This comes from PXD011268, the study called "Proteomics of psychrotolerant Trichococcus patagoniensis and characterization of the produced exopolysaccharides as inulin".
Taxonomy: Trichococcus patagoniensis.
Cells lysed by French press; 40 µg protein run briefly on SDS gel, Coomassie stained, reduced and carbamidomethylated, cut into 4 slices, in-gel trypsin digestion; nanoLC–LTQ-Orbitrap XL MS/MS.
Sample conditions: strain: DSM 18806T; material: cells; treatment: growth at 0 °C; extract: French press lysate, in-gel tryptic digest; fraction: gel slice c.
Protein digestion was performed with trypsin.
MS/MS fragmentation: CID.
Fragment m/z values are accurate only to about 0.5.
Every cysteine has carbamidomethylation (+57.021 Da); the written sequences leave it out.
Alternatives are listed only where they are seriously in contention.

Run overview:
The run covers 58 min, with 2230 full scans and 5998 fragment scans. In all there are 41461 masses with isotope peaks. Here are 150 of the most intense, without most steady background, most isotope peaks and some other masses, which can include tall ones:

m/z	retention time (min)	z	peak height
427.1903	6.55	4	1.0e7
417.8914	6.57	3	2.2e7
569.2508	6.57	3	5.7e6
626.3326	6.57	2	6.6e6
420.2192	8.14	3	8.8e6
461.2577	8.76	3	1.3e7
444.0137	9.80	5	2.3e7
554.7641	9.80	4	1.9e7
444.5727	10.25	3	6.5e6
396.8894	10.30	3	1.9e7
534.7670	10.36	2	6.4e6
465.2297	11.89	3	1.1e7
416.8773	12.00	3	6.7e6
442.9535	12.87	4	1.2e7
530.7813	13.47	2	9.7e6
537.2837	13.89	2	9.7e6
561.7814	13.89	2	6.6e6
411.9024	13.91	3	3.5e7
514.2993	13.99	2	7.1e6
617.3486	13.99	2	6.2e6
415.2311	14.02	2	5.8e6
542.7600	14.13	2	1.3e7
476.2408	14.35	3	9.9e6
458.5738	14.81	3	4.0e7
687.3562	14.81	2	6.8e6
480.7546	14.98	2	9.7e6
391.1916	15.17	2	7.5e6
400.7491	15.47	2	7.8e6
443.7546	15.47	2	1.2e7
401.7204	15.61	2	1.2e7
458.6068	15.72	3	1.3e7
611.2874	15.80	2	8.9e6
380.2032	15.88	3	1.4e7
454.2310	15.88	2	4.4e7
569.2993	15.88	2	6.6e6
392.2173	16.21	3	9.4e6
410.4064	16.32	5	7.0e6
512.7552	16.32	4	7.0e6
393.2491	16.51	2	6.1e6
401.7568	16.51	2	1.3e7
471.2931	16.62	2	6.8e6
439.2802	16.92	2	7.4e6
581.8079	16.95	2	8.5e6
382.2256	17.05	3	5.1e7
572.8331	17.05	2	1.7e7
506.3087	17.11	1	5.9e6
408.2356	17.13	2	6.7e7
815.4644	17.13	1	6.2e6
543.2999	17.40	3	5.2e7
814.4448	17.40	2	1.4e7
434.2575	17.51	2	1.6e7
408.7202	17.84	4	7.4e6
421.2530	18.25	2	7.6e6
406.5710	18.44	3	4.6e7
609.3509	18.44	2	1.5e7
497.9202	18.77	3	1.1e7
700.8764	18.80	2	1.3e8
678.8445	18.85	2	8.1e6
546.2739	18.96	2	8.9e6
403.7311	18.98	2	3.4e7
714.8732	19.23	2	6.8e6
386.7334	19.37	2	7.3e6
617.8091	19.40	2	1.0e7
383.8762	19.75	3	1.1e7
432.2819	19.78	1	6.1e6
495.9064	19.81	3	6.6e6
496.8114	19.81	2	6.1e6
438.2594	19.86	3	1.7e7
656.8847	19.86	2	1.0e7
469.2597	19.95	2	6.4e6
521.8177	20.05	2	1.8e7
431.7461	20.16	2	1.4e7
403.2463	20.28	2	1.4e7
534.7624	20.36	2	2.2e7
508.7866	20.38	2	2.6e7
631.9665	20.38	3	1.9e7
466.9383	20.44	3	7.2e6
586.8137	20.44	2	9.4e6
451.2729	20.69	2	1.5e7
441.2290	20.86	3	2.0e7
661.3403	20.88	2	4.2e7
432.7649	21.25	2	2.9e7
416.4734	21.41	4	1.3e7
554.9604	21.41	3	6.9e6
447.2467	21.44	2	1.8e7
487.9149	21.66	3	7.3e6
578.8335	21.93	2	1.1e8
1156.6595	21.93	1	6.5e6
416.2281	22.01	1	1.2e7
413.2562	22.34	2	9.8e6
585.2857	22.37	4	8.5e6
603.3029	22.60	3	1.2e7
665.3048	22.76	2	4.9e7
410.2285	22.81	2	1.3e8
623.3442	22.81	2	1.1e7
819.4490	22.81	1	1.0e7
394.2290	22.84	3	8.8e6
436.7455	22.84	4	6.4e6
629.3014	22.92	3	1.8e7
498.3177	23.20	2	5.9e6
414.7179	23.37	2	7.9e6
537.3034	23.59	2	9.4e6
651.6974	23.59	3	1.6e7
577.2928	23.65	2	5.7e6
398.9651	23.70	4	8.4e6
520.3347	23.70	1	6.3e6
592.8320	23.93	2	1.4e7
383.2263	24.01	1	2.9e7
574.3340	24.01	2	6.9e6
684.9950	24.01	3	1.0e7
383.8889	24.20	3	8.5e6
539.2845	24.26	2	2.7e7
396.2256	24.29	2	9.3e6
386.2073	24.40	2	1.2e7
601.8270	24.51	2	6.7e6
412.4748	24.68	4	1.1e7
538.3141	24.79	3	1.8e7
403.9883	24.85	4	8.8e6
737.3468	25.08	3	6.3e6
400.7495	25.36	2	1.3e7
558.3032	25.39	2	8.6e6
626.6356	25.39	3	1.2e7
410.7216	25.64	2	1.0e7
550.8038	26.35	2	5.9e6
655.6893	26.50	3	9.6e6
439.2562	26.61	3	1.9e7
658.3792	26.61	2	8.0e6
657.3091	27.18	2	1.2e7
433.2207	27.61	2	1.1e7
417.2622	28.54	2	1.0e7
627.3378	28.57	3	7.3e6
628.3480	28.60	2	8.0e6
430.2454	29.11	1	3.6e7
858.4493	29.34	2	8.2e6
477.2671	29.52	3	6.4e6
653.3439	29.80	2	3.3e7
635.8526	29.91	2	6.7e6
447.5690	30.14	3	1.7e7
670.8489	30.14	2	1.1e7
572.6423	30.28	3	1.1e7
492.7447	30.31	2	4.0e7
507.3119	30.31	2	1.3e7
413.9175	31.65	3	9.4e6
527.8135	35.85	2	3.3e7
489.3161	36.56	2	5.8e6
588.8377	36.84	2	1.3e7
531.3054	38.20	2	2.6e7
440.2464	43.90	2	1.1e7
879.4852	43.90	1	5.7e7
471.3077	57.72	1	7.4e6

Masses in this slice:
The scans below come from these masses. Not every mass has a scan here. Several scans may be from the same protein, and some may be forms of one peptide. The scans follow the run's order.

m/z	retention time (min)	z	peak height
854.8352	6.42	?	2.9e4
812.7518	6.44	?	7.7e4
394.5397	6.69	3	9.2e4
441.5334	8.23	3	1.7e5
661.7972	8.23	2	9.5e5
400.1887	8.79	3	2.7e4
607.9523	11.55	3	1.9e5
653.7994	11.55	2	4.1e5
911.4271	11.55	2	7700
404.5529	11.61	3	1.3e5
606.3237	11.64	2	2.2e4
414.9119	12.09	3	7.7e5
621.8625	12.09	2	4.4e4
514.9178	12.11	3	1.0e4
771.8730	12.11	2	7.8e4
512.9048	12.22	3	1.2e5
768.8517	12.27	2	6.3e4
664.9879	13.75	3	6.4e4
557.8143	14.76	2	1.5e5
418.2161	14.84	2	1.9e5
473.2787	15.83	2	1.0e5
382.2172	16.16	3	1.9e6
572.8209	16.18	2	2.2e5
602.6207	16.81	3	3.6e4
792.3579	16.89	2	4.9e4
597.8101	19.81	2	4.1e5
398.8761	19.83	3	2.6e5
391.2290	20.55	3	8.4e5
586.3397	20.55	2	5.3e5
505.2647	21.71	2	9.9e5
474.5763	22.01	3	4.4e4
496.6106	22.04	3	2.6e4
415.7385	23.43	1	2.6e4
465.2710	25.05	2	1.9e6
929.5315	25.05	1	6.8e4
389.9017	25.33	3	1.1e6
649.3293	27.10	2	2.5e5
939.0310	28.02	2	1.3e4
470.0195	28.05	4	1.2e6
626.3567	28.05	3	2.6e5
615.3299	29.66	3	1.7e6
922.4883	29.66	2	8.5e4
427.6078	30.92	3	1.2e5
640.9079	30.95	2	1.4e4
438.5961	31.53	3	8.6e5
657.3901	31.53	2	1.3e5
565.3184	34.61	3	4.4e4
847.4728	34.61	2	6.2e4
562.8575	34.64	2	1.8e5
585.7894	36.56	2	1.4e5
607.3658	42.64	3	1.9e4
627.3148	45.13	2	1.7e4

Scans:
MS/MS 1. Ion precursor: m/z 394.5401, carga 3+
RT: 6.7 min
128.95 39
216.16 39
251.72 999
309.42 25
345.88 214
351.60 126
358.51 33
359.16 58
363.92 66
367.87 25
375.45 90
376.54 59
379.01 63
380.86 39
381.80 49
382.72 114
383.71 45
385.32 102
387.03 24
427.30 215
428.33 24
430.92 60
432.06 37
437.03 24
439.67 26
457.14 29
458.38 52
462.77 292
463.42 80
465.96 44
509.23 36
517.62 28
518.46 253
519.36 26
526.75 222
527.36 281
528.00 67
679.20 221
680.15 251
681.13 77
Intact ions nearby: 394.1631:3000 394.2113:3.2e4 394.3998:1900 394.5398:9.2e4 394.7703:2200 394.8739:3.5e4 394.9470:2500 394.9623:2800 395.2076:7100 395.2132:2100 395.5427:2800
ID: unidentified

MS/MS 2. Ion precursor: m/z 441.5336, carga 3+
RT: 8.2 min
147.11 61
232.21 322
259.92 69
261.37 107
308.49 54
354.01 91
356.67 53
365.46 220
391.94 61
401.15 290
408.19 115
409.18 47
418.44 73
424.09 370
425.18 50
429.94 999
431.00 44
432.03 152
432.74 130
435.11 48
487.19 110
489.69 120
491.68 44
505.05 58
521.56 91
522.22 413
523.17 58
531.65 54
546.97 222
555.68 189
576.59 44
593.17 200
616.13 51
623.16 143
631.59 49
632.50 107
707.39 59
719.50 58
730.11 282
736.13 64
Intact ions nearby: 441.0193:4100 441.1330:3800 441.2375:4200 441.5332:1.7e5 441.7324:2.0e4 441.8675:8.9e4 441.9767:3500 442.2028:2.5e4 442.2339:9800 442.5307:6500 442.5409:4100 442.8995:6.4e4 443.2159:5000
ID: LVNCENANM[+15.9949]NK
Estimated confidence: secure, 99%
Matched peaks: y1 +K at 147.11, y3 +M[+15.9949]N at 408.19, y4 +N at 522.22, y5 +A at 593.17, y6 +N at 707.39, y6(2+) at 354.01, y9(2+) +NCE at 555.68, b4 at 487.19, b5 +E at 616.13, b6(2+) +N at 365.46, b7(2+) +A at 401.15, b9(2+) +NM[+15.9949] at 531.65, y8-H2O(2+) at 489.69, b6-H2O(2+) at 356.67, y4 M+1 at 523.17

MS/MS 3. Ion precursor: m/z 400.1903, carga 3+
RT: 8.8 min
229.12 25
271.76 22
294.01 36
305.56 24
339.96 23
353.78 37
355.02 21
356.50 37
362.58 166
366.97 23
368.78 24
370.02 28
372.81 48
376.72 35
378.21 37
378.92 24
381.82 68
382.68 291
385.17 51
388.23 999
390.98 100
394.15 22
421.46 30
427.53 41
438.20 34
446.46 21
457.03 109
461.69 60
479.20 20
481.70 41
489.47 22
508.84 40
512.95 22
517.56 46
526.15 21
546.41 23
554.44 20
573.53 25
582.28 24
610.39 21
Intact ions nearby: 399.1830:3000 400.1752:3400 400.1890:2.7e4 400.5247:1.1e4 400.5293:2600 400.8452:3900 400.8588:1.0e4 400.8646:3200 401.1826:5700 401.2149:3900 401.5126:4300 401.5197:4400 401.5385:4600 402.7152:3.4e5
ID: ELRDNNYM[+15.9949]K
Estimated confidence: probable, 85%
Competing matches: none of these [outside chance, 15%]
Matched peaks: y3 +YM[+15.9949]K at 457.03, b6-H2O(2+) at 362.58

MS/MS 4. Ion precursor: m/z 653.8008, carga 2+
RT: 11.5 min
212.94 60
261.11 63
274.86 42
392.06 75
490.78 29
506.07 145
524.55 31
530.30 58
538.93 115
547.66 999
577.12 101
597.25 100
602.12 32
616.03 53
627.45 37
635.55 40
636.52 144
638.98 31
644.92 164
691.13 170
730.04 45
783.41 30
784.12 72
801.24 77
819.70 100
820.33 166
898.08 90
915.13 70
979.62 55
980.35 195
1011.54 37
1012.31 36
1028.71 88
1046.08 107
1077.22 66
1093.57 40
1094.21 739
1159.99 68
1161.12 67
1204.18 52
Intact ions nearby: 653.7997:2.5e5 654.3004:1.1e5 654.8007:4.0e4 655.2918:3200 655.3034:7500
Compared with scan 2, the neutral mass is about 15.99 Da lighter. Recurring here: scan 2's b5. Shifted by that mass, divided by the ion's charge: scan 2's y3 to 392.06, y4 to 506.07, y5 to 577.12, y6 to 691.13, y9(2+) to 547.66.
ID: LVNCENANMNK
Estimated confidence: secure, 99%
Matched peaks: y2 +NK at 261.11, y3 +M at 392.06, y4 +N at 506.07, y5 +A at 577.12, y6 +N at 691.13, y7 +E at 820.33, y8 +C at 980.35, y8(2+) at 490.78, y9 +N at 1094.21, y9(2+) at 547.66, y10(2+) +V at 597.25, b2 +LV at 212.94, b5 +NCE at 616.03, b6 +N at 730.04, b7 +A at 801.24, b8 +N at 915.13, b9 +M at 1046.08, y9-NH3 at 1077.22, b7-NH3 at 784.12, b8-NH3 at 898.08, precursor-H2O(2+) at 644.92

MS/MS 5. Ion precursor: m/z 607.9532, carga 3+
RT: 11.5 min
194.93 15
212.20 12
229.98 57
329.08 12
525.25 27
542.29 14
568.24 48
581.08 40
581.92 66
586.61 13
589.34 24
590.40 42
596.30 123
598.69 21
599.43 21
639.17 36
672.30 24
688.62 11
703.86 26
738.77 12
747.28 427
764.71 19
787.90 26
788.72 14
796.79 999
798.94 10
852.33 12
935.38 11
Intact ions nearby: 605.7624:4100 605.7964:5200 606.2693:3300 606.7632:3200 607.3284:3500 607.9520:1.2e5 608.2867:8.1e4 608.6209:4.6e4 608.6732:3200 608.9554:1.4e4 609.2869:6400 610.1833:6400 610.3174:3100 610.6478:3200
ID: TQVSEDIM[+15.9949]NNNQKER
Estimated confidence: secure, 99%
Matched peaks: y8(2+) at 525.25, y9(2+) +I at 581.92, y10(2+) +D at 639.17, y11(2+) +E at 703.86, y12(2+) +S at 747.28, y13(2+) +V at 796.79, b2 +TQ at 229.98, y13-H2O(2+) at 787.90

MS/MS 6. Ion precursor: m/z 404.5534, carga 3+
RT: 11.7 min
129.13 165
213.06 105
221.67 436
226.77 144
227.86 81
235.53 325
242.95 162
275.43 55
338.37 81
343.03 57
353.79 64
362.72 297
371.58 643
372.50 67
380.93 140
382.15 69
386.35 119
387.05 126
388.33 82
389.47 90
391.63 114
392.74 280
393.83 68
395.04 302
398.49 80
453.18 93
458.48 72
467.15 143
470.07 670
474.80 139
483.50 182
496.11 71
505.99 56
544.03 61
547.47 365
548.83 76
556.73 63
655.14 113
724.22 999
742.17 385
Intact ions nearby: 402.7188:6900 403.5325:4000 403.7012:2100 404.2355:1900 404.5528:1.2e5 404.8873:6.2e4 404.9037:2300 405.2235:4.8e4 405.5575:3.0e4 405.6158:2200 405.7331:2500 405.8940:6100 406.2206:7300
ID: VKNGAPTYYAK
Estimated confidence: secure, 98%
Matched peaks: y3 +YAK at 380.93, y4 +Y at 544.03, y6 +PT at 742.17, y10(2+) at 556.73, b5 at 470.07, b5(2+) at 235.53, y6-H2O(2+) at 362.72, b5-H2O(2+) at 226.77, y6(2+) or y10(3+) at 371.58

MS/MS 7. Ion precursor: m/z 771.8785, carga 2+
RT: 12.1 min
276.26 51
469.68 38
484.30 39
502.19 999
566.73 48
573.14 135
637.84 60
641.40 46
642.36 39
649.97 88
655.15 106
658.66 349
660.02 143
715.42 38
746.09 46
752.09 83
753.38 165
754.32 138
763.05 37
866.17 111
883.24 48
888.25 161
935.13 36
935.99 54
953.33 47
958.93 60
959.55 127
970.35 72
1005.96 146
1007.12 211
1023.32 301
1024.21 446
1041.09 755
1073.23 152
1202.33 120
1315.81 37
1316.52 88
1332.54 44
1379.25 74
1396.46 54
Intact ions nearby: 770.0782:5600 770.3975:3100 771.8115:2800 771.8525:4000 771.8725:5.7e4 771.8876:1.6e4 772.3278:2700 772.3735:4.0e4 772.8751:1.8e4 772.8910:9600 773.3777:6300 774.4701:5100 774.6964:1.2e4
ID: LINENANNSAPEEK
Estimated confidence: secure, 99%
Matched peaks: y4 at 502.19, y5 +A at 573.14, y6 +S at 660.02, y8 +NN at 888.25, y9 +A at 959.55, y10 +N at 1073.23, y11 +E at 1202.33, y12 +N at 1316.52, y12(2+) at 658.66, y13(2+) +I at 715.42, b6 at 655.15, b8 +NN at 883.24, b9 +S at 970.35, b10 +A at 1041.09, b13 +PEE at 1396.46, b7-NH3 at 752.09, b8-NH3 at 866.17, b9-NH3 at 953.33, b10-H2O at 1023.32, b10-NH3 at 1024.21

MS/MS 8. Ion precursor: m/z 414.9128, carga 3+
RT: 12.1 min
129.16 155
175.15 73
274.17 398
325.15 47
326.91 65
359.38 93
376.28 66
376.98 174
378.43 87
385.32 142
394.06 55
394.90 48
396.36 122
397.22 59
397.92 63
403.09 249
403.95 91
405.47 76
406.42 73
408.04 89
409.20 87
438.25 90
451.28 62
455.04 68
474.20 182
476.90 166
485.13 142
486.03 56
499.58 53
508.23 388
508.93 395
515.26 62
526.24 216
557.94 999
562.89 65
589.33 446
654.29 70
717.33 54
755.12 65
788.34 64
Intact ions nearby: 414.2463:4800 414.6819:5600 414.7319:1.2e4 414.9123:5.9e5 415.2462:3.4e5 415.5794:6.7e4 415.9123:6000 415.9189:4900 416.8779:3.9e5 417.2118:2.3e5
ID: KVNIAKDAEVR
Estimated confidence: secure, 99%
Matched peaks: y1 +R at 175.15, y2 +V at 274.17, y3 +E at 403.09, y4 +A at 474.20, y5 +D at 589.33, y6 +K at 717.33, y6(2+) at 359.38, y7 +A at 788.34, y8(2+) +I at 451.28, y9(2+) +N at 508.23, y10(2+) +V at 557.94, b4 at 455.04, b5 +A at 526.24, b6 +K at 654.29, b7(2+) +D at 385.32, b9(2+) +AE at 485.13, b3-NH3 at 325.15, b4-NH3 at 438.25, b7-H2O(2+) at 376.28, y3 M+1 at 403.95

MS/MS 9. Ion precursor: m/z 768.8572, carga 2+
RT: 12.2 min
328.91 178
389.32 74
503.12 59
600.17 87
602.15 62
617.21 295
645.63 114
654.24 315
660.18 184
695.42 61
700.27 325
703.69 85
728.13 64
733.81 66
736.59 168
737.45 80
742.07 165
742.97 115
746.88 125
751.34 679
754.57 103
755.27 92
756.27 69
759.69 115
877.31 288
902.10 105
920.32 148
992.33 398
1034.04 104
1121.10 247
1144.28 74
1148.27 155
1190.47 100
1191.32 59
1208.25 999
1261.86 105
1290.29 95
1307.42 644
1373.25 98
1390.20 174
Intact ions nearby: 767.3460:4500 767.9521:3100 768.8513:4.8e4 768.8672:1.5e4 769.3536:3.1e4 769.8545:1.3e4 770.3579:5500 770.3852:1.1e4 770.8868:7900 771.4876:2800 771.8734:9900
ID: TQVSEDIM[+15.9949]NNNQK
Estimated confidence: secure, 99%
Matched peaks: y3 +NQK at 389.32, y4 +N at 503.12, y5 +N at 617.21, y7 +IM[+15.9949] at 877.31, y8 +D at 992.33, y9 +E at 1121.10, y10 +S at 1208.25, y11 +V at 1307.42, y11(2+) at 654.24, b3 +TQV at 328.91, b6 +SED at 660.18, b8 +IM[+15.9949] at 920.32, b9 +N at 1034.04, b10 +N at 1148.27, b12 +NQ at 1390.20, y5-NH3 at 600.17, y10-H2O at 1190.47, y11-NH3 at 1290.29, b7-H2O at 755.27, b8-H2O at 902.10, b12-NH3 at 1373.25, precursor-H2O(2+) at 759.69

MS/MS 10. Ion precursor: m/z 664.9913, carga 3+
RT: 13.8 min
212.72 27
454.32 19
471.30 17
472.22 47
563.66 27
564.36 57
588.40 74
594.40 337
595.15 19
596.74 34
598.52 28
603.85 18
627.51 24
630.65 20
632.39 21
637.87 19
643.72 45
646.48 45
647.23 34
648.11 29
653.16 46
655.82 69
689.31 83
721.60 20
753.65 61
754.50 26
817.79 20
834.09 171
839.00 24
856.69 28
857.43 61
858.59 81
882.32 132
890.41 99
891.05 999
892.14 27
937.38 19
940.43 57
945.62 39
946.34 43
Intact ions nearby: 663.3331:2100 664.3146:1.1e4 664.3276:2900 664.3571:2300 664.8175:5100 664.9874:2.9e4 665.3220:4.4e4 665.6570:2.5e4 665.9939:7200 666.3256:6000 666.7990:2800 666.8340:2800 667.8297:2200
Relative to scan 4, the neutral mass is about 686.37 Da heavier. Shifted by that mass, divided by the ion's charge: that scan's y8(2+) to 834.09 (y15(2+) here), y9(2+) to 891.05 (y16(2+) here), y10(2+) to 940.43 (y17(2+) here).
ID: LVNCENANM[+15.9949]NKTIDAAAK
Estimated confidence: secure, 99%
Matched peaks: y11(2+) at 596.74, y12(2+) +A at 632.39, y15(2+) +CEN at 834.09, y16(2+) +N at 891.05, y16(3+) at 594.40, y17(2+) +V at 940.43, y7 or y13(2+) at 689.31, y16-NH3(2+) or y16-H2O(2+) at 882.32

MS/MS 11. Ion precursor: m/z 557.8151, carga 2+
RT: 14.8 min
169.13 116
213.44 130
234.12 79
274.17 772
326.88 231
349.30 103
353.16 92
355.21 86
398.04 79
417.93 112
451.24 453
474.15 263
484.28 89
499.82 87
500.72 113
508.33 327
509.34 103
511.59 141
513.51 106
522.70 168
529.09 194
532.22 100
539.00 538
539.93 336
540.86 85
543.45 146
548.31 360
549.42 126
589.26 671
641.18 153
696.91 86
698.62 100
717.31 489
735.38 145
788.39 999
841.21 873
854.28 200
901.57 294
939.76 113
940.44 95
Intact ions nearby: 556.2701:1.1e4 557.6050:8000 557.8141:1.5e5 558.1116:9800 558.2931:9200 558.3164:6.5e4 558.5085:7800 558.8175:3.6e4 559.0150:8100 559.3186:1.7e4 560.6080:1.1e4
Against scan 8, this peptide measures about 128.10 Da lighter. Shared peaks include scan 8's y2, y4, y5, y6, y7 and y8(2+). Shifted by that mass: that scan's b4 to 326.88 (b3 here), b5 to 398.04 (b4 here).
ID: VNIAKDAEVR
Estimated confidence: secure, 99%
Matched peaks: y2 +VR at 274.17, y4 +AE at 474.15, y5 +D at 589.26, y6 +K at 717.31, y7 +A at 788.39, y8 +I at 901.57, y8(2+) at 451.24, b3 +VNI at 326.88, b4 +A at 398.04, b6 +KD at 641.18, b8 +AE at 841.21, b9 +V at 940.44, y9(2+) or b5-H2O at 508.33

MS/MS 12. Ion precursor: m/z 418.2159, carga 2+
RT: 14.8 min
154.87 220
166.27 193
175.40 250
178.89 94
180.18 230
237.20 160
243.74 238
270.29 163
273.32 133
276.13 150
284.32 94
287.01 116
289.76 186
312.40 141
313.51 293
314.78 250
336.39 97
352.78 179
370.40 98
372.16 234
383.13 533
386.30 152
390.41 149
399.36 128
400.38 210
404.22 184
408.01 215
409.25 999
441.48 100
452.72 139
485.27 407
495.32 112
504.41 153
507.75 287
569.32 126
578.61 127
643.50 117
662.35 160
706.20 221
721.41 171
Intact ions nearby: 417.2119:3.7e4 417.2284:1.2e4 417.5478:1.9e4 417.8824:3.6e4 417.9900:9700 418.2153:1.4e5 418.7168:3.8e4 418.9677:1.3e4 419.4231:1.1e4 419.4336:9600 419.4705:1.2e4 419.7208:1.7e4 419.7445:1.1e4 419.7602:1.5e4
ID: unidentified

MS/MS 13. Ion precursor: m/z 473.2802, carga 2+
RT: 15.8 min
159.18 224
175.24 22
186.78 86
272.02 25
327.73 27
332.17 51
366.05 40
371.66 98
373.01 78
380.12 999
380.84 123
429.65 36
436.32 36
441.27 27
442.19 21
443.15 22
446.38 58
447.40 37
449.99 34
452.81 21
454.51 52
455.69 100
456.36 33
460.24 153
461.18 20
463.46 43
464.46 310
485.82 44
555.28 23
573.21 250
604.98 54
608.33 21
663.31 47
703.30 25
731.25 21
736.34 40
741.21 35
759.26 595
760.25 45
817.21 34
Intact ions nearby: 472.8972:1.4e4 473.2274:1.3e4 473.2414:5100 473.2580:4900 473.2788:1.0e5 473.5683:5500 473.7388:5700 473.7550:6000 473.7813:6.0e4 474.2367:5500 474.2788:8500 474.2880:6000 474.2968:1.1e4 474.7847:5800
ID: SVWIKNAK
Estimated confidence: secure, 99%
Matched peaks: y3 +NAK at 332.17, y4 +K at 460.24, y5 +I at 573.21, y6 +W at 759.26, y6(2+) at 380.12, y7(2+) +V at 429.65, b2 +SV at 186.78, b3 +W at 373.01, y4-NH3 at 443.15, precursor-H2O(2+) at 464.46, y4 M+1 at 461.18, y6 M+1 at 760.25

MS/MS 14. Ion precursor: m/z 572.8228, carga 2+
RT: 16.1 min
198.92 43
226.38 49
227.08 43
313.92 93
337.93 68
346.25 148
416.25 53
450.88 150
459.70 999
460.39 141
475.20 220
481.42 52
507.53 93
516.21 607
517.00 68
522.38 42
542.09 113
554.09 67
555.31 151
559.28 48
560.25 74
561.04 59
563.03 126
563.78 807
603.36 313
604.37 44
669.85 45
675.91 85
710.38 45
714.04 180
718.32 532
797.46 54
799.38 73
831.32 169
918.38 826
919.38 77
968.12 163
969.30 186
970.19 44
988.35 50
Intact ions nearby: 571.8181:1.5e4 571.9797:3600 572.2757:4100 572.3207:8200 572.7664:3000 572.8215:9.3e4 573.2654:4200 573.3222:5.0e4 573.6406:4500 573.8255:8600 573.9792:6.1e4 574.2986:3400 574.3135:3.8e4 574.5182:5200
ID: ILSIDKENGR
Estimated confidence: secure, 99%
Matched peaks: y3 +NGR at 346.25, y4 +E at 475.20, y5 +K at 603.36, y6 +D at 718.32, y7 +I at 831.32, y7(2+) at 416.25, y8 +S at 918.38, y8(2+) at 459.70, y9(2+) +L at 516.21, b2 +IL at 227.08, b7 at 799.38, y8-H2O(2+) at 450.88, precursor-H2O(2+) at 563.78, y5 M+1 at 604.37, y8 M+1 at 919.38

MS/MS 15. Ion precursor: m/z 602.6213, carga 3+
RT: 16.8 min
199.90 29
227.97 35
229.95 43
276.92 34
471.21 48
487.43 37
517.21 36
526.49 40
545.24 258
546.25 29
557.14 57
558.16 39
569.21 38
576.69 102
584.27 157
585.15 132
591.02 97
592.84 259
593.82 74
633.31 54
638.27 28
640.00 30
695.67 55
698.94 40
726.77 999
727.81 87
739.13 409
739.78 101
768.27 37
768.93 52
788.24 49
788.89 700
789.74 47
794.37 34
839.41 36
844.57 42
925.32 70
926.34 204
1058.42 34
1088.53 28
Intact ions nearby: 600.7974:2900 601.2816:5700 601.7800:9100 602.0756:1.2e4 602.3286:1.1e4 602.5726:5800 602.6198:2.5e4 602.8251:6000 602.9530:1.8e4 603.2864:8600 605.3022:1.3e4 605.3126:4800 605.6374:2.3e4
Against scan 5, this peptide measures about 16.00 Da lighter. The peaks in common include that scan's b2. Moved by the same mass, divided by the ion's charge: scan 5's y11(2+) to 695.67, y12(2+) to 739.13, y13(2+) to 788.89.
ID: TQVSEDIMNNNQKER
Estimated confidence: probable, 90%
Matched peaks: y6 at 788.24, y11(2+) at 695.67, y12(2+) +S at 739.13, y13(2+) +V at 788.89, b2 +TQ at 229.95, b5 +VSE at 545.24, b5 M+1 at 546.25

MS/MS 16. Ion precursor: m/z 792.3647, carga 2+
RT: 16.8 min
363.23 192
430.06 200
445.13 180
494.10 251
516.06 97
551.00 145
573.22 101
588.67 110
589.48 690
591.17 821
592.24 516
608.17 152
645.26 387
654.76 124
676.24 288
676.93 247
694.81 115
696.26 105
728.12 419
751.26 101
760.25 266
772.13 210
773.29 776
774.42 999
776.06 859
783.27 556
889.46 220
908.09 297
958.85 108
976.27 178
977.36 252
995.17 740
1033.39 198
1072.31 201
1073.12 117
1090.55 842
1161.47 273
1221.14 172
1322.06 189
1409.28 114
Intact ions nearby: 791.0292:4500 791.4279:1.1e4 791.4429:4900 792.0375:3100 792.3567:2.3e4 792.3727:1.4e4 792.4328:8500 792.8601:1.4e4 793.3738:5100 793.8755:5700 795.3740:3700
ID: GAFM[+15.9949]AGGSVNSPETSR
Estimated confidence: secure, 99%
Matched peaks: y3 +TSR at 363.23, y5 +PE at 589.48, y6 +S at 676.24, y8 +VN at 889.46, y8(2+) at 445.13, y9 +S at 976.27, y10 +G at 1033.39, y11 +G at 1090.55, y12 +A at 1161.47, y13(2+) +M[+15.9949] at 654.76, y14(2+) +F at 728.12, b5 at 494.10, b6 +G at 551.00, b7 +G at 608.17, b10 +SVN at 908.09, b11 +S at 995.17, b15 at 1409.28, y7-NH3 at 773.29, b11-H2O at 977.36, precursor-H2O(2+) at 783.27

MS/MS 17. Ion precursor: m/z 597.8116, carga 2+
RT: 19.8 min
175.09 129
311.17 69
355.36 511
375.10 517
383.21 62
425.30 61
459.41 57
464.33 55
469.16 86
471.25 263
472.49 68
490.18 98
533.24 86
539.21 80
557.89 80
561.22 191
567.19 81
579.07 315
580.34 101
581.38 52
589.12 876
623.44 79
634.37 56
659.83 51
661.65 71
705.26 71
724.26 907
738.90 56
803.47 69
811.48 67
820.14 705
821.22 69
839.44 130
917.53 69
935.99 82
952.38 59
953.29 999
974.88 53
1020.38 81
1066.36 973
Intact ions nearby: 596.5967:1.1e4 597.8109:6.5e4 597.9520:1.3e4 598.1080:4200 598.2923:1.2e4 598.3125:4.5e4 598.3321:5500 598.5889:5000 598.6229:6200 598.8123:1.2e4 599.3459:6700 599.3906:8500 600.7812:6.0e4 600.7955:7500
ID: KINDYADSLR
Estimated confidence: secure, 99%
Matched peaks: y1 +R at 175.09, y3 +SL at 375.10, y4 +D at 490.18, y5 +A at 561.22, y6 +Y at 724.26, y7 +D at 839.44, y8 +N at 953.29, y9 +I at 1066.36, b4 at 471.25, b5 +Y at 634.37, b6 +A at 705.26, b9 +DSL at 1020.38, precursor-H2O(2+) at 589.12

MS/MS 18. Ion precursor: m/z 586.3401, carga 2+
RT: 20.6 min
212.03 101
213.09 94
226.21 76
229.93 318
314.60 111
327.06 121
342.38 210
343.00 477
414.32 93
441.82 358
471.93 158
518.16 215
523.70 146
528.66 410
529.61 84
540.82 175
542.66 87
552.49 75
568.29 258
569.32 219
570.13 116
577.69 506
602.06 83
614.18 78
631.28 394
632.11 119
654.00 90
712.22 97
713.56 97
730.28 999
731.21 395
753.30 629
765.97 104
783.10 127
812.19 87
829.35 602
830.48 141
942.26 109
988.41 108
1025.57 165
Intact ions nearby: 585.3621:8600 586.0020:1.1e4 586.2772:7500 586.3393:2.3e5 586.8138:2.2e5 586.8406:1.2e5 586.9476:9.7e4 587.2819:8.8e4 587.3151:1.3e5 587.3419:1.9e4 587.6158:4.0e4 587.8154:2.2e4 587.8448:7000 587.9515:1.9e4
ID: DNLVVLEKNK
Estimated confidence: secure, 99%
Matched peaks: y4 at 518.16, y5 +L at 631.28, y6 +V at 730.28, y7 +V at 829.35, y8 +L at 942.26, y8(2+) at 471.93, y9(2+) +N at 528.66, b2 +DN at 229.93, b3 +L at 343.00, b4 +V at 441.82, b6 +VL at 654.00, b7 +E at 783.10, b9 +KN at 1025.57, y5-NH3 at 614.18, y6-H2O at 712.22, b2-H2O at 212.03, y5 M+1 at 632.11, y6 M+1 at 731.21, y7 M+1 at 830.48

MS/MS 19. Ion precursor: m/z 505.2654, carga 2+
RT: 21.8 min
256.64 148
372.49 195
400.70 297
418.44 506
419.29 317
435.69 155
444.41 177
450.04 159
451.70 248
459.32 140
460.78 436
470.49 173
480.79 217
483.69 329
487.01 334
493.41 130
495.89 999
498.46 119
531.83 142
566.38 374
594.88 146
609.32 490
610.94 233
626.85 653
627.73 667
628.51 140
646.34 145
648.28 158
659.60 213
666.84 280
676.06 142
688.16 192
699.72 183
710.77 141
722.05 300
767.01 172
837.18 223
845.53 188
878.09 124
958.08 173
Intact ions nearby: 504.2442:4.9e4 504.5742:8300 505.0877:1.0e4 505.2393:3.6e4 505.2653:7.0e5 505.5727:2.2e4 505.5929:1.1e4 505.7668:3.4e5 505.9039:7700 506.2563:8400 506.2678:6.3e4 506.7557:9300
ID: DGDITVVYK
Estimated confidence: outside chance, 25%
Competing matches: none of these [favoured, 75%]
Matched peaks: y5 at 609.32, y6 +I at 722.05, y7 +D at 837.18, b4 at 400.70, precursor-H2O(2+) at 495.89

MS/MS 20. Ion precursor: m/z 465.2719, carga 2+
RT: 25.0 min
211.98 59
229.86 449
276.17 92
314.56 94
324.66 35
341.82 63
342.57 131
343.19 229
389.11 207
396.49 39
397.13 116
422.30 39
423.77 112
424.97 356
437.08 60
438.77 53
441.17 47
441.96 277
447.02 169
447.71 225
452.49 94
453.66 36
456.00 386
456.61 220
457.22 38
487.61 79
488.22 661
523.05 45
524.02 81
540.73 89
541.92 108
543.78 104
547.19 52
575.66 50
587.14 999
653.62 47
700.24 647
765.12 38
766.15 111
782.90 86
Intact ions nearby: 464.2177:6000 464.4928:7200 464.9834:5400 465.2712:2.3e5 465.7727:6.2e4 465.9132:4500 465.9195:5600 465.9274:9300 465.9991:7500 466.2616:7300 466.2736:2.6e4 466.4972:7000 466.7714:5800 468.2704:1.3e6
Relative to scan 18, the neutral mass is about 242.14 Da lighter. Recurring here: scan 18's b2, b3 and b4. Shifted by that mass: scan 18's y4 to 276.17 (y2 here), y5 to 389.11 (y3 here), y6 to 488.22 (y4 here), y7 to 587.14 (y5 here), y8 to 700.24 (y6 here).
ID: DNLVVLEK
Estimated confidence: secure, 99%
Matched peaks: y2 +EK at 276.17, y3 +L at 389.11, y4 +V at 488.22, y5 +V at 587.14, y6 +L at 700.24, b2 +DN at 229.86, b3 +L at 343.19, b4 +V at 441.96, b2-H2O at 211.98, b4-NH3 at 424.97, b5-H2O at 523.05, b5-NH3 at 524.02, b7-H2O at 765.12, b7-NH3 at 766.15, precursor-H2O(2+) at 456.00

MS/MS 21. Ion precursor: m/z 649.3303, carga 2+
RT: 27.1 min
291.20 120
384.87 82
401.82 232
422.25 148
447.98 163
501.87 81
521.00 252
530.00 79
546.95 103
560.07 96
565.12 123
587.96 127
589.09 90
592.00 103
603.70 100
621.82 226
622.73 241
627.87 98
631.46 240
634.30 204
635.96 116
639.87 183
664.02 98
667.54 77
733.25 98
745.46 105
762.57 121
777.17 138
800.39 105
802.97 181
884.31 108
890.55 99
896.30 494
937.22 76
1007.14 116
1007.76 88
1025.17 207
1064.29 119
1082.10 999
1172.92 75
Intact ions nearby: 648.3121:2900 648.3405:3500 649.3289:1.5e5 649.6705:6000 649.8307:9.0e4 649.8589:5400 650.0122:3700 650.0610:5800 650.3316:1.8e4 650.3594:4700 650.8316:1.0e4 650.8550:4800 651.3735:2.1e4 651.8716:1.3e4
ID: SQGEYVIVMGSK
Estimated confidence: secure, 99%
Matched peaks: y3 +GSK at 291.20, y4 +M at 422.25, y5 +V at 521.00, y6 +I at 634.30, y7 +V at 733.25, y8 +Y at 896.30, y9 +E at 1025.17, y10 +G at 1082.10, b4 at 401.82, b5 +Y at 565.12, b6 +V at 664.02, b7 +I at 777.17, b10 +VMG at 1064.29, b4-NH3 at 384.87, b5-H2O at 546.95

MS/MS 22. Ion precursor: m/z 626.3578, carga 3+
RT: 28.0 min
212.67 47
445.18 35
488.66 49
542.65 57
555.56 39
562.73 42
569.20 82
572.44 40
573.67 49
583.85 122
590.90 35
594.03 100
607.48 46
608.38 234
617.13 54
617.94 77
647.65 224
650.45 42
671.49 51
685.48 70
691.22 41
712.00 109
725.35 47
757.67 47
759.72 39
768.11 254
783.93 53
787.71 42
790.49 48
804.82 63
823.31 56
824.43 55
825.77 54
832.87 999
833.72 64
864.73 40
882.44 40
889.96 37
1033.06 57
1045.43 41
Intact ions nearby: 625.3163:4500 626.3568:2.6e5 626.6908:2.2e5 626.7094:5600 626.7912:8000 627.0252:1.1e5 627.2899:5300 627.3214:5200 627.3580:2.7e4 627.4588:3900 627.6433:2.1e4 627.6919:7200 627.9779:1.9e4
ID: IVELEPSENRLILSHK
Estimated confidence: probable, 90%
Matched peaks: y11(2+) at 647.65, y12(2+) +E at 712.00, y14(2+) +EL at 832.87, b2 +IV at 212.67, b5 or b10(2+) at 583.85, b7 or y13(2+) at 768.11

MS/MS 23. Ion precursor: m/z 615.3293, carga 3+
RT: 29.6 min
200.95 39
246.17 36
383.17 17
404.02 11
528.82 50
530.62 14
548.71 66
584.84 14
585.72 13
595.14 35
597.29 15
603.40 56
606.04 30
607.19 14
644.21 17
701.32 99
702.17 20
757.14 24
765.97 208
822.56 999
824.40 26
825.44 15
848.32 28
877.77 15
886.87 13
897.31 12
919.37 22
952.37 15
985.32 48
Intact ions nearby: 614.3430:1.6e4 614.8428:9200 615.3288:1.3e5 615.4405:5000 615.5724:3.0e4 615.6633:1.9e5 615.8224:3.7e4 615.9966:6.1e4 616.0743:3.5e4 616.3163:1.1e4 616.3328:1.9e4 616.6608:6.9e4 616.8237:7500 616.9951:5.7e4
ID: AELENVQLDSDKLIEK
Estimated confidence: secure, 99%
Matched peaks: y10(2+) at 595.14, y12(2+) +NV at 701.32, y13(2+) +E at 765.97, y14(2+) +L at 822.56, y14(3+) at 548.71, b2 +AE at 200.95, y13-H2O(2+) at 757.14

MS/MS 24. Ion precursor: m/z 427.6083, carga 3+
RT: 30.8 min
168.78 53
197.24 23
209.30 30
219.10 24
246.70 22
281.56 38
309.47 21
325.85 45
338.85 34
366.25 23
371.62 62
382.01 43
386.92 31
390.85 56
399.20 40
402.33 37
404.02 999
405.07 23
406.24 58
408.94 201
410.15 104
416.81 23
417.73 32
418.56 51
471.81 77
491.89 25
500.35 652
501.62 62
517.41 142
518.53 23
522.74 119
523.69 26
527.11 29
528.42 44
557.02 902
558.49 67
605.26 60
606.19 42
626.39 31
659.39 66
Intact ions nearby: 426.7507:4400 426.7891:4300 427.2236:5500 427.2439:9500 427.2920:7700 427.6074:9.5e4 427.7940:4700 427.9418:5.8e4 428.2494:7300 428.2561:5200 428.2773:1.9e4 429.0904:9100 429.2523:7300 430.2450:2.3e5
ID: APIGAVLTGVVKR
Estimated confidence: secure, 99%
Matched peaks: y3 +VKR at 402.33, y5 +GV at 558.49, y6 +T at 659.39, y7(2+) +L at 386.92, y9(2+) +AV at 471.81, y10(2+) +G at 500.35, y11(2+) +I at 557.02, y12(3+) +P at 404.02

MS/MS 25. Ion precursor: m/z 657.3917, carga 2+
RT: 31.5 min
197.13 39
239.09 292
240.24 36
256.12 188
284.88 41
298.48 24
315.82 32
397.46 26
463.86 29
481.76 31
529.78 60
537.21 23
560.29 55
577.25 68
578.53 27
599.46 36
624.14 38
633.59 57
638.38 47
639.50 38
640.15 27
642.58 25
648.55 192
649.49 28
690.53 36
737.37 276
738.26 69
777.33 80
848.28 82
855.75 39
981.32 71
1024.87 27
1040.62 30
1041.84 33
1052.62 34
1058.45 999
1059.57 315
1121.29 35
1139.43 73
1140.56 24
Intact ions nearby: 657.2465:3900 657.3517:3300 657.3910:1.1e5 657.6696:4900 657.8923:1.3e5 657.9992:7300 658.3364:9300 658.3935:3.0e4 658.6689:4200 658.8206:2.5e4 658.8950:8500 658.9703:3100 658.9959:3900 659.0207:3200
ID: VRPIASLPFASR
Estimated confidence: secure, 99%
Matched peaks: y5 at 577.25, y7 +SL at 777.33, y8 +A at 848.28, y10 +PI at 1058.45, y10(2+) at 529.78, b2 +VR at 256.12, b5 +PIA at 537.21, b6 +S at 624.14, b7 +L at 737.37, b9 +PF at 981.32, b10 +A at 1052.62, b11 +S at 1139.43, y5-NH3 at 560.29, y10-H2O at 1040.62, b2-NH3 at 239.09, precursor-H2O(2+) at 648.55, b7 M+1 at 738.26, y10 M+1 at 1059.57, b11 M+1 at 1140.56

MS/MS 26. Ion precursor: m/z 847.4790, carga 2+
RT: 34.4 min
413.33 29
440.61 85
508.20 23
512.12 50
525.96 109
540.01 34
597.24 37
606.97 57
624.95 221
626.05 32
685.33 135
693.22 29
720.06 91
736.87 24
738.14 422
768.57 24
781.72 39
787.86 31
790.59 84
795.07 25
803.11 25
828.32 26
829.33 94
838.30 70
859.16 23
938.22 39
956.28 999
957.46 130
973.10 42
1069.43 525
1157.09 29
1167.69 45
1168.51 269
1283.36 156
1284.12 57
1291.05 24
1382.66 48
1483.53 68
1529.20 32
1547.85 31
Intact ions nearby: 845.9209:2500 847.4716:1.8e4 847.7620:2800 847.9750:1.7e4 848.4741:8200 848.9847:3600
ID: IPTVDVLPSSPSGPLSK
Estimated confidence: secure, 99%
Matched peaks: y7 at 685.33, y9 +SS at 859.16, y10 +P at 956.28, y11 +L at 1069.43, y12 +V at 1168.51, y13 +D at 1283.36, y14 +V at 1382.66, y15 +T at 1483.53, y16(2+) +P at 790.59, b5 at 525.96, b6 +V at 624.95, b7 +L at 738.14, b16 at 1547.85, y10-H2O at 938.22, y16-H2O(2+) at 781.72, b5-H2O at 508.20, b6-H2O at 606.97, b7-H2O at 720.06, a6 at 597.24, precursor-H2O(2+) at 838.30, b6 M+1 at 626.05, y10 M+1 at 957.46

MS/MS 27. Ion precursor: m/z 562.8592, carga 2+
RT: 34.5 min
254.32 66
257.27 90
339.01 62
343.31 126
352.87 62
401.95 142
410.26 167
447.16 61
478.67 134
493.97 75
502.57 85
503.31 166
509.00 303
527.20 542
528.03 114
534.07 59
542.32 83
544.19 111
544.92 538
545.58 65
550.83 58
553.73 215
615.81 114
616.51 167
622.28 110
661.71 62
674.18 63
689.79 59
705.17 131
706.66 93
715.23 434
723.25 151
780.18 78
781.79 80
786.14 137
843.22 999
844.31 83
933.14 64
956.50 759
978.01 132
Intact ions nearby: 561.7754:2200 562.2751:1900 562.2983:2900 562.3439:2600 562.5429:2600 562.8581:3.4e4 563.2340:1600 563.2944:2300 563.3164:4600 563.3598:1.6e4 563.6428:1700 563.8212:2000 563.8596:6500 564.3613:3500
Compared with scan 24, the neutral mass is about 156.10 Da lighter. Moved by the same mass, divided by the ion's charge: scan 24's y5 to 401.95 (y4 here), y6 to 503.31 (y5 here), y11(2+) to 478.67 (y10(2+) here).
ID: APIGAVLTGVVK
Estimated confidence: secure, 99%
Matched peaks: y4 at 401.95, y5 +T at 503.31, y7 +VL at 715.23, y8 +A at 786.14, y9 +G at 843.22, y10 +I at 956.50, y10(2+) at 478.67, y11(2+) +P at 527.20, b4 at 339.01, b5 +A at 410.26, b6 +V at 509.00, b7 +L at 622.28, b8 +T at 723.25, b9 +G at 780.18, b8-H2O at 705.17, precursor-H2O(2+) at 553.73, y9 M+1 at 844.31

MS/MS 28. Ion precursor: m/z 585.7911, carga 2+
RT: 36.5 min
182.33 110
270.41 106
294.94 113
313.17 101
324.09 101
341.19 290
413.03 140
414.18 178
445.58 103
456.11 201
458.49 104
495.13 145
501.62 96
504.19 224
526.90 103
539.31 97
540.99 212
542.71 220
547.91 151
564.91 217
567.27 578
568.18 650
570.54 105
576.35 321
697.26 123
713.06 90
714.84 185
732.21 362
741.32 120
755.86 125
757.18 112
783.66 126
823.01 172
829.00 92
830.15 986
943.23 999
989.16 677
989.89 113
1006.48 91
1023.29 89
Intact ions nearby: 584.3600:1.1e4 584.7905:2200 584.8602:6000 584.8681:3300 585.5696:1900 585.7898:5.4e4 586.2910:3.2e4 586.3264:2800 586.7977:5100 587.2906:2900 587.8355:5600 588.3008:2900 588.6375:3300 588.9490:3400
ID: NLIDFEKEY
Estimated confidence: secure, 99%
Matched peaks: y4 at 568.18, y6 +DF at 830.15, y7 +I at 943.23, b3 +NLI at 341.19, b4 +D at 456.11, b6 +FE at 732.21, b8 +KE at 989.16, y5-H2O at 697.26, b3-NH3 at 324.09, a3 at 313.17, precursor-H2O(2+) at 576.35

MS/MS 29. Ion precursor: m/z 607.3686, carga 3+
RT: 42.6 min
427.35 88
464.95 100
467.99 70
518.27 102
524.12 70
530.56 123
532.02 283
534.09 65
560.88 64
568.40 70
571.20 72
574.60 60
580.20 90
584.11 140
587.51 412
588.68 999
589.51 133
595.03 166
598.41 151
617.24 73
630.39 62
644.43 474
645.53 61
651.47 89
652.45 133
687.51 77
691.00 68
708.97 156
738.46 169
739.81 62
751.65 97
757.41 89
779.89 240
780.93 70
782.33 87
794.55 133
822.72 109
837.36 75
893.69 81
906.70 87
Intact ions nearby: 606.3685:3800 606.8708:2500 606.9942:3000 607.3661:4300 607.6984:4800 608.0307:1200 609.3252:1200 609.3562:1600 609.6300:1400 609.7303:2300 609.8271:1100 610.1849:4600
ID: ILKPNDVIGIIGGGQLGR
Estimated confidence: probable, 90%
Matched peaks: y5 at 530.56, y6 +G at 587.51, y7 +G at 644.43, y8 +I at 757.41, b8 at 893.69, b11(2+) +GII at 588.68, b15(2+) at 738.46, b11-H2O(2+) at 580.20, y7 M+1 at 645.53

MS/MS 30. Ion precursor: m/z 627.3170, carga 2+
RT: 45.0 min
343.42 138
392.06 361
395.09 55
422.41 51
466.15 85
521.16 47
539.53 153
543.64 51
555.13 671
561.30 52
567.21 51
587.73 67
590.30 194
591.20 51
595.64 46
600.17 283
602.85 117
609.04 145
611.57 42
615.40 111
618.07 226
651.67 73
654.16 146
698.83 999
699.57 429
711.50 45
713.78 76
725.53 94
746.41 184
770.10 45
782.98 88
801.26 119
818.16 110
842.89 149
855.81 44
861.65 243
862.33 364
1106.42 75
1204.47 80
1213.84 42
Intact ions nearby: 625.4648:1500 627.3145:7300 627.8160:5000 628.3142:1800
ID: KDWGLVYPFE
Estimated confidence: probable, 90%
Matched peaks: y3 +PFE at 392.06, y4 +Y at 555.13, y5 +V at 654.16, b5 at 600.17, b7 +VY at 862.33, b9 +PF at 1106.42, precursor-H2O(2+) at 618.07

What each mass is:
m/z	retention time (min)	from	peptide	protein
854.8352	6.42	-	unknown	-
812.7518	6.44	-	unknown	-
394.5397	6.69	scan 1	unknown	-
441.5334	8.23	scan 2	LVNCENANM[+15.9949]NK	whiA
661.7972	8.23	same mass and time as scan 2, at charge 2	LVNCENANM[+15.9949]NK	whiA
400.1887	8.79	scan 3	ELRDNNYM[+15.9949]K	rplN
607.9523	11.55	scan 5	TQVSEDIM[+15.9949]NNNQKER	whiA
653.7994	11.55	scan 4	LVNCENANMNK	whiA
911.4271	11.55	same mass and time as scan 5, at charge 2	TQVSEDIM[+15.9949]NNNQKER	whiA
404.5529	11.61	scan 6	VKNGAPTYYAK	Glucose-1-phosphate adenylyltransferase (A0A2T5IN24)
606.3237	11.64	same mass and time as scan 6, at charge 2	VKNGAPTYYAK	Glucose-1-phosphate adenylyltransferase (A0A2T5IN24)
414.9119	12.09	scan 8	KVNIAKDAEVR	Glucose-1-phosphate adenylyltransferase (A0A2T5IN24)
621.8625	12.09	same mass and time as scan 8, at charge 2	KVNIAKDAEVR	Glucose-1-phosphate adenylyltransferase (A0A2T5IN24)
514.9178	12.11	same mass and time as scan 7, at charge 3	LINENANNSAPEEK	PTS system glucitol/sorbitol-specific IIC component (A0A2T5IJG2)
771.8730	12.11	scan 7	LINENANNSAPEEK	PTS system glucitol/sorbitol-specific IIC component (A0A2T5IJG2)
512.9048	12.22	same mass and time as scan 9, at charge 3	TQVSEDIM[+15.9949]NNNQK	whiA
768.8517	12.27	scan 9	TQVSEDIM[+15.9949]NNNQK	whiA
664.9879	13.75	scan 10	LVNCENANM[+15.9949]NKTIDAAAK	whiA
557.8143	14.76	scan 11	VNIAKDAEVR	Glucose-1-phosphate adenylyltransferase (A0A2T5IN24)
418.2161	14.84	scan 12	unknown	-
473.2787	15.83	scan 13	SVWIKNAK	pyrC
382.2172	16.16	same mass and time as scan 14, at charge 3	ILSIDKENGR	SSU ribosomal protein S1P (A0A2T5ILJ9)
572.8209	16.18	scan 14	ILSIDKENGR	SSU ribosomal protein S1P (A0A2T5ILJ9)
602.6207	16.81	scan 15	TQVSEDIMNNNQKER	whiA
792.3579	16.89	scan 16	GAFM[+15.9949]AGGSVNSPETSR	whiA
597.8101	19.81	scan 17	KINDYADSLR	whiA
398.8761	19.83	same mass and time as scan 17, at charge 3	KINDYADSLR	whiA
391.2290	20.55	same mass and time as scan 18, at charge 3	DNLVVLEKNK	Glucose-1-phosphate adenylyltransferase (A0A2T5IN24)
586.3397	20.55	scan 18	DNLVVLEKNK	Glucose-1-phosphate adenylyltransferase (A0A2T5IN24)
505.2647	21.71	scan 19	DGDITVVYK (only a guess)	Glucose-1-phosphate adenylyltransferase (A0A2T5IN24), if the peptide is right
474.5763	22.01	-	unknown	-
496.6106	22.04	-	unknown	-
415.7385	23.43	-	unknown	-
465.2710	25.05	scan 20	DNLVVLEK	Glucose-1-phosphate adenylyltransferase (A0A2T5IN24)
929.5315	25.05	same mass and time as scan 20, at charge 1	DNLVVLEK	Glucose-1-phosphate adenylyltransferase (A0A2T5IN24)
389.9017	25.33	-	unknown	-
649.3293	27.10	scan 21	SQGEYVIVMGSK	Glucose-1-phosphate adenylyltransferase (A0A2T5IN24)
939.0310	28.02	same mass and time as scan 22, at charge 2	IVELEPSENRLILSHK	SSU ribosomal protein S1P (A0A2T5ILJ9)
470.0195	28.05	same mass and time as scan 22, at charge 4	IVELEPSENRLILSHK	SSU ribosomal protein S1P (A0A2T5ILJ9)
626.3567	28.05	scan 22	IVELEPSENRLILSHK	SSU ribosomal protein S1P (A0A2T5ILJ9)
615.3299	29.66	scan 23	AELENVQLDSDKLIEK	Glucose-1-phosphate adenylyltransferase (A0A2T5IN24)
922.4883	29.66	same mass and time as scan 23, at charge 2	AELENVQLDSDKLIEK	Glucose-1-phosphate adenylyltransferase (A0A2T5IN24)
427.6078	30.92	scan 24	APIGAVLTGVVKR	SSU ribosomal protein S1P (A0A2T5ILJ9)
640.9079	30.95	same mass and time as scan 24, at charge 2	APIGAVLTGVVKR	SSU ribosomal protein S1P (A0A2T5ILJ9)
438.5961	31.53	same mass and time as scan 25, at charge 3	VRPIASLPFASR	Glucose-1-phosphate adenylyltransferase (A0A2T5IN24)
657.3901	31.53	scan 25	VRPIASLPFASR	Glucose-1-phosphate adenylyltransferase (A0A2T5IN24)
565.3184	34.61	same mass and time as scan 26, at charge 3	IPTVDVLPSSPSGPLSK	PTS system glucitol/sorbitol-specific IIC component (A0A2T5IJG2)
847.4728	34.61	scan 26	IPTVDVLPSSPSGPLSK	PTS system glucitol/sorbitol-specific IIC component (A0A2T5IJG2)
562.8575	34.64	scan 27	APIGAVLTGVVK	SSU ribosomal protein S1P (A0A2T5ILJ9)
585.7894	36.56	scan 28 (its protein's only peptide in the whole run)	NLIDFEKEY	Phosphoglycerate dehydrogenase-like enzyme (A0A2T5IQY6) (rests on one peptide)
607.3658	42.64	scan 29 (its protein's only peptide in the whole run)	ILKPNDVIGIIGGGQLGR	purK (rests on one peptide)
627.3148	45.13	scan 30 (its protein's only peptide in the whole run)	KDWGLVYPFE	Putative dehydrogenase (A0A2T5ID73) (rests on one peptide)

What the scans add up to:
- Scans 2, 4, 5, 9, 10, 15, 16 and 17: 6 peptides of Probable cell division protein WhiA (whiA, A0A2T5IMF3). These scans cover residues 110-124, 129-144, 222-239 and 298-307 of its 313 residues.
- Scans 6, 8, 11, 18, 20, 21, 23 and 25: 8 peptides of Glucose-1-phosphate adenylyltransferase (C8U37_105120, A0A2T5IN24). These scans cover residues 25-36, 118-129, 216-231, 283-293, 320-330 and 368-377 of its 381 residues. Scan 19 may belong here too.
- Scans 7 and 26: 2 peptides of PTS system glucitol/sorbitol-specific IIC component (C8U37_11151, A0A2T5IJG2). These scans cover residues 86-102 and 129-142 of its 340 residues.
- Scans 14, 22, 24 and 27: 4 peptides of SSU ribosomal protein S1P (C8U37_10772, A0A2T5ILJ9). These scans cover residues 175-190, 264-273 and 293-305 of its 420 residues.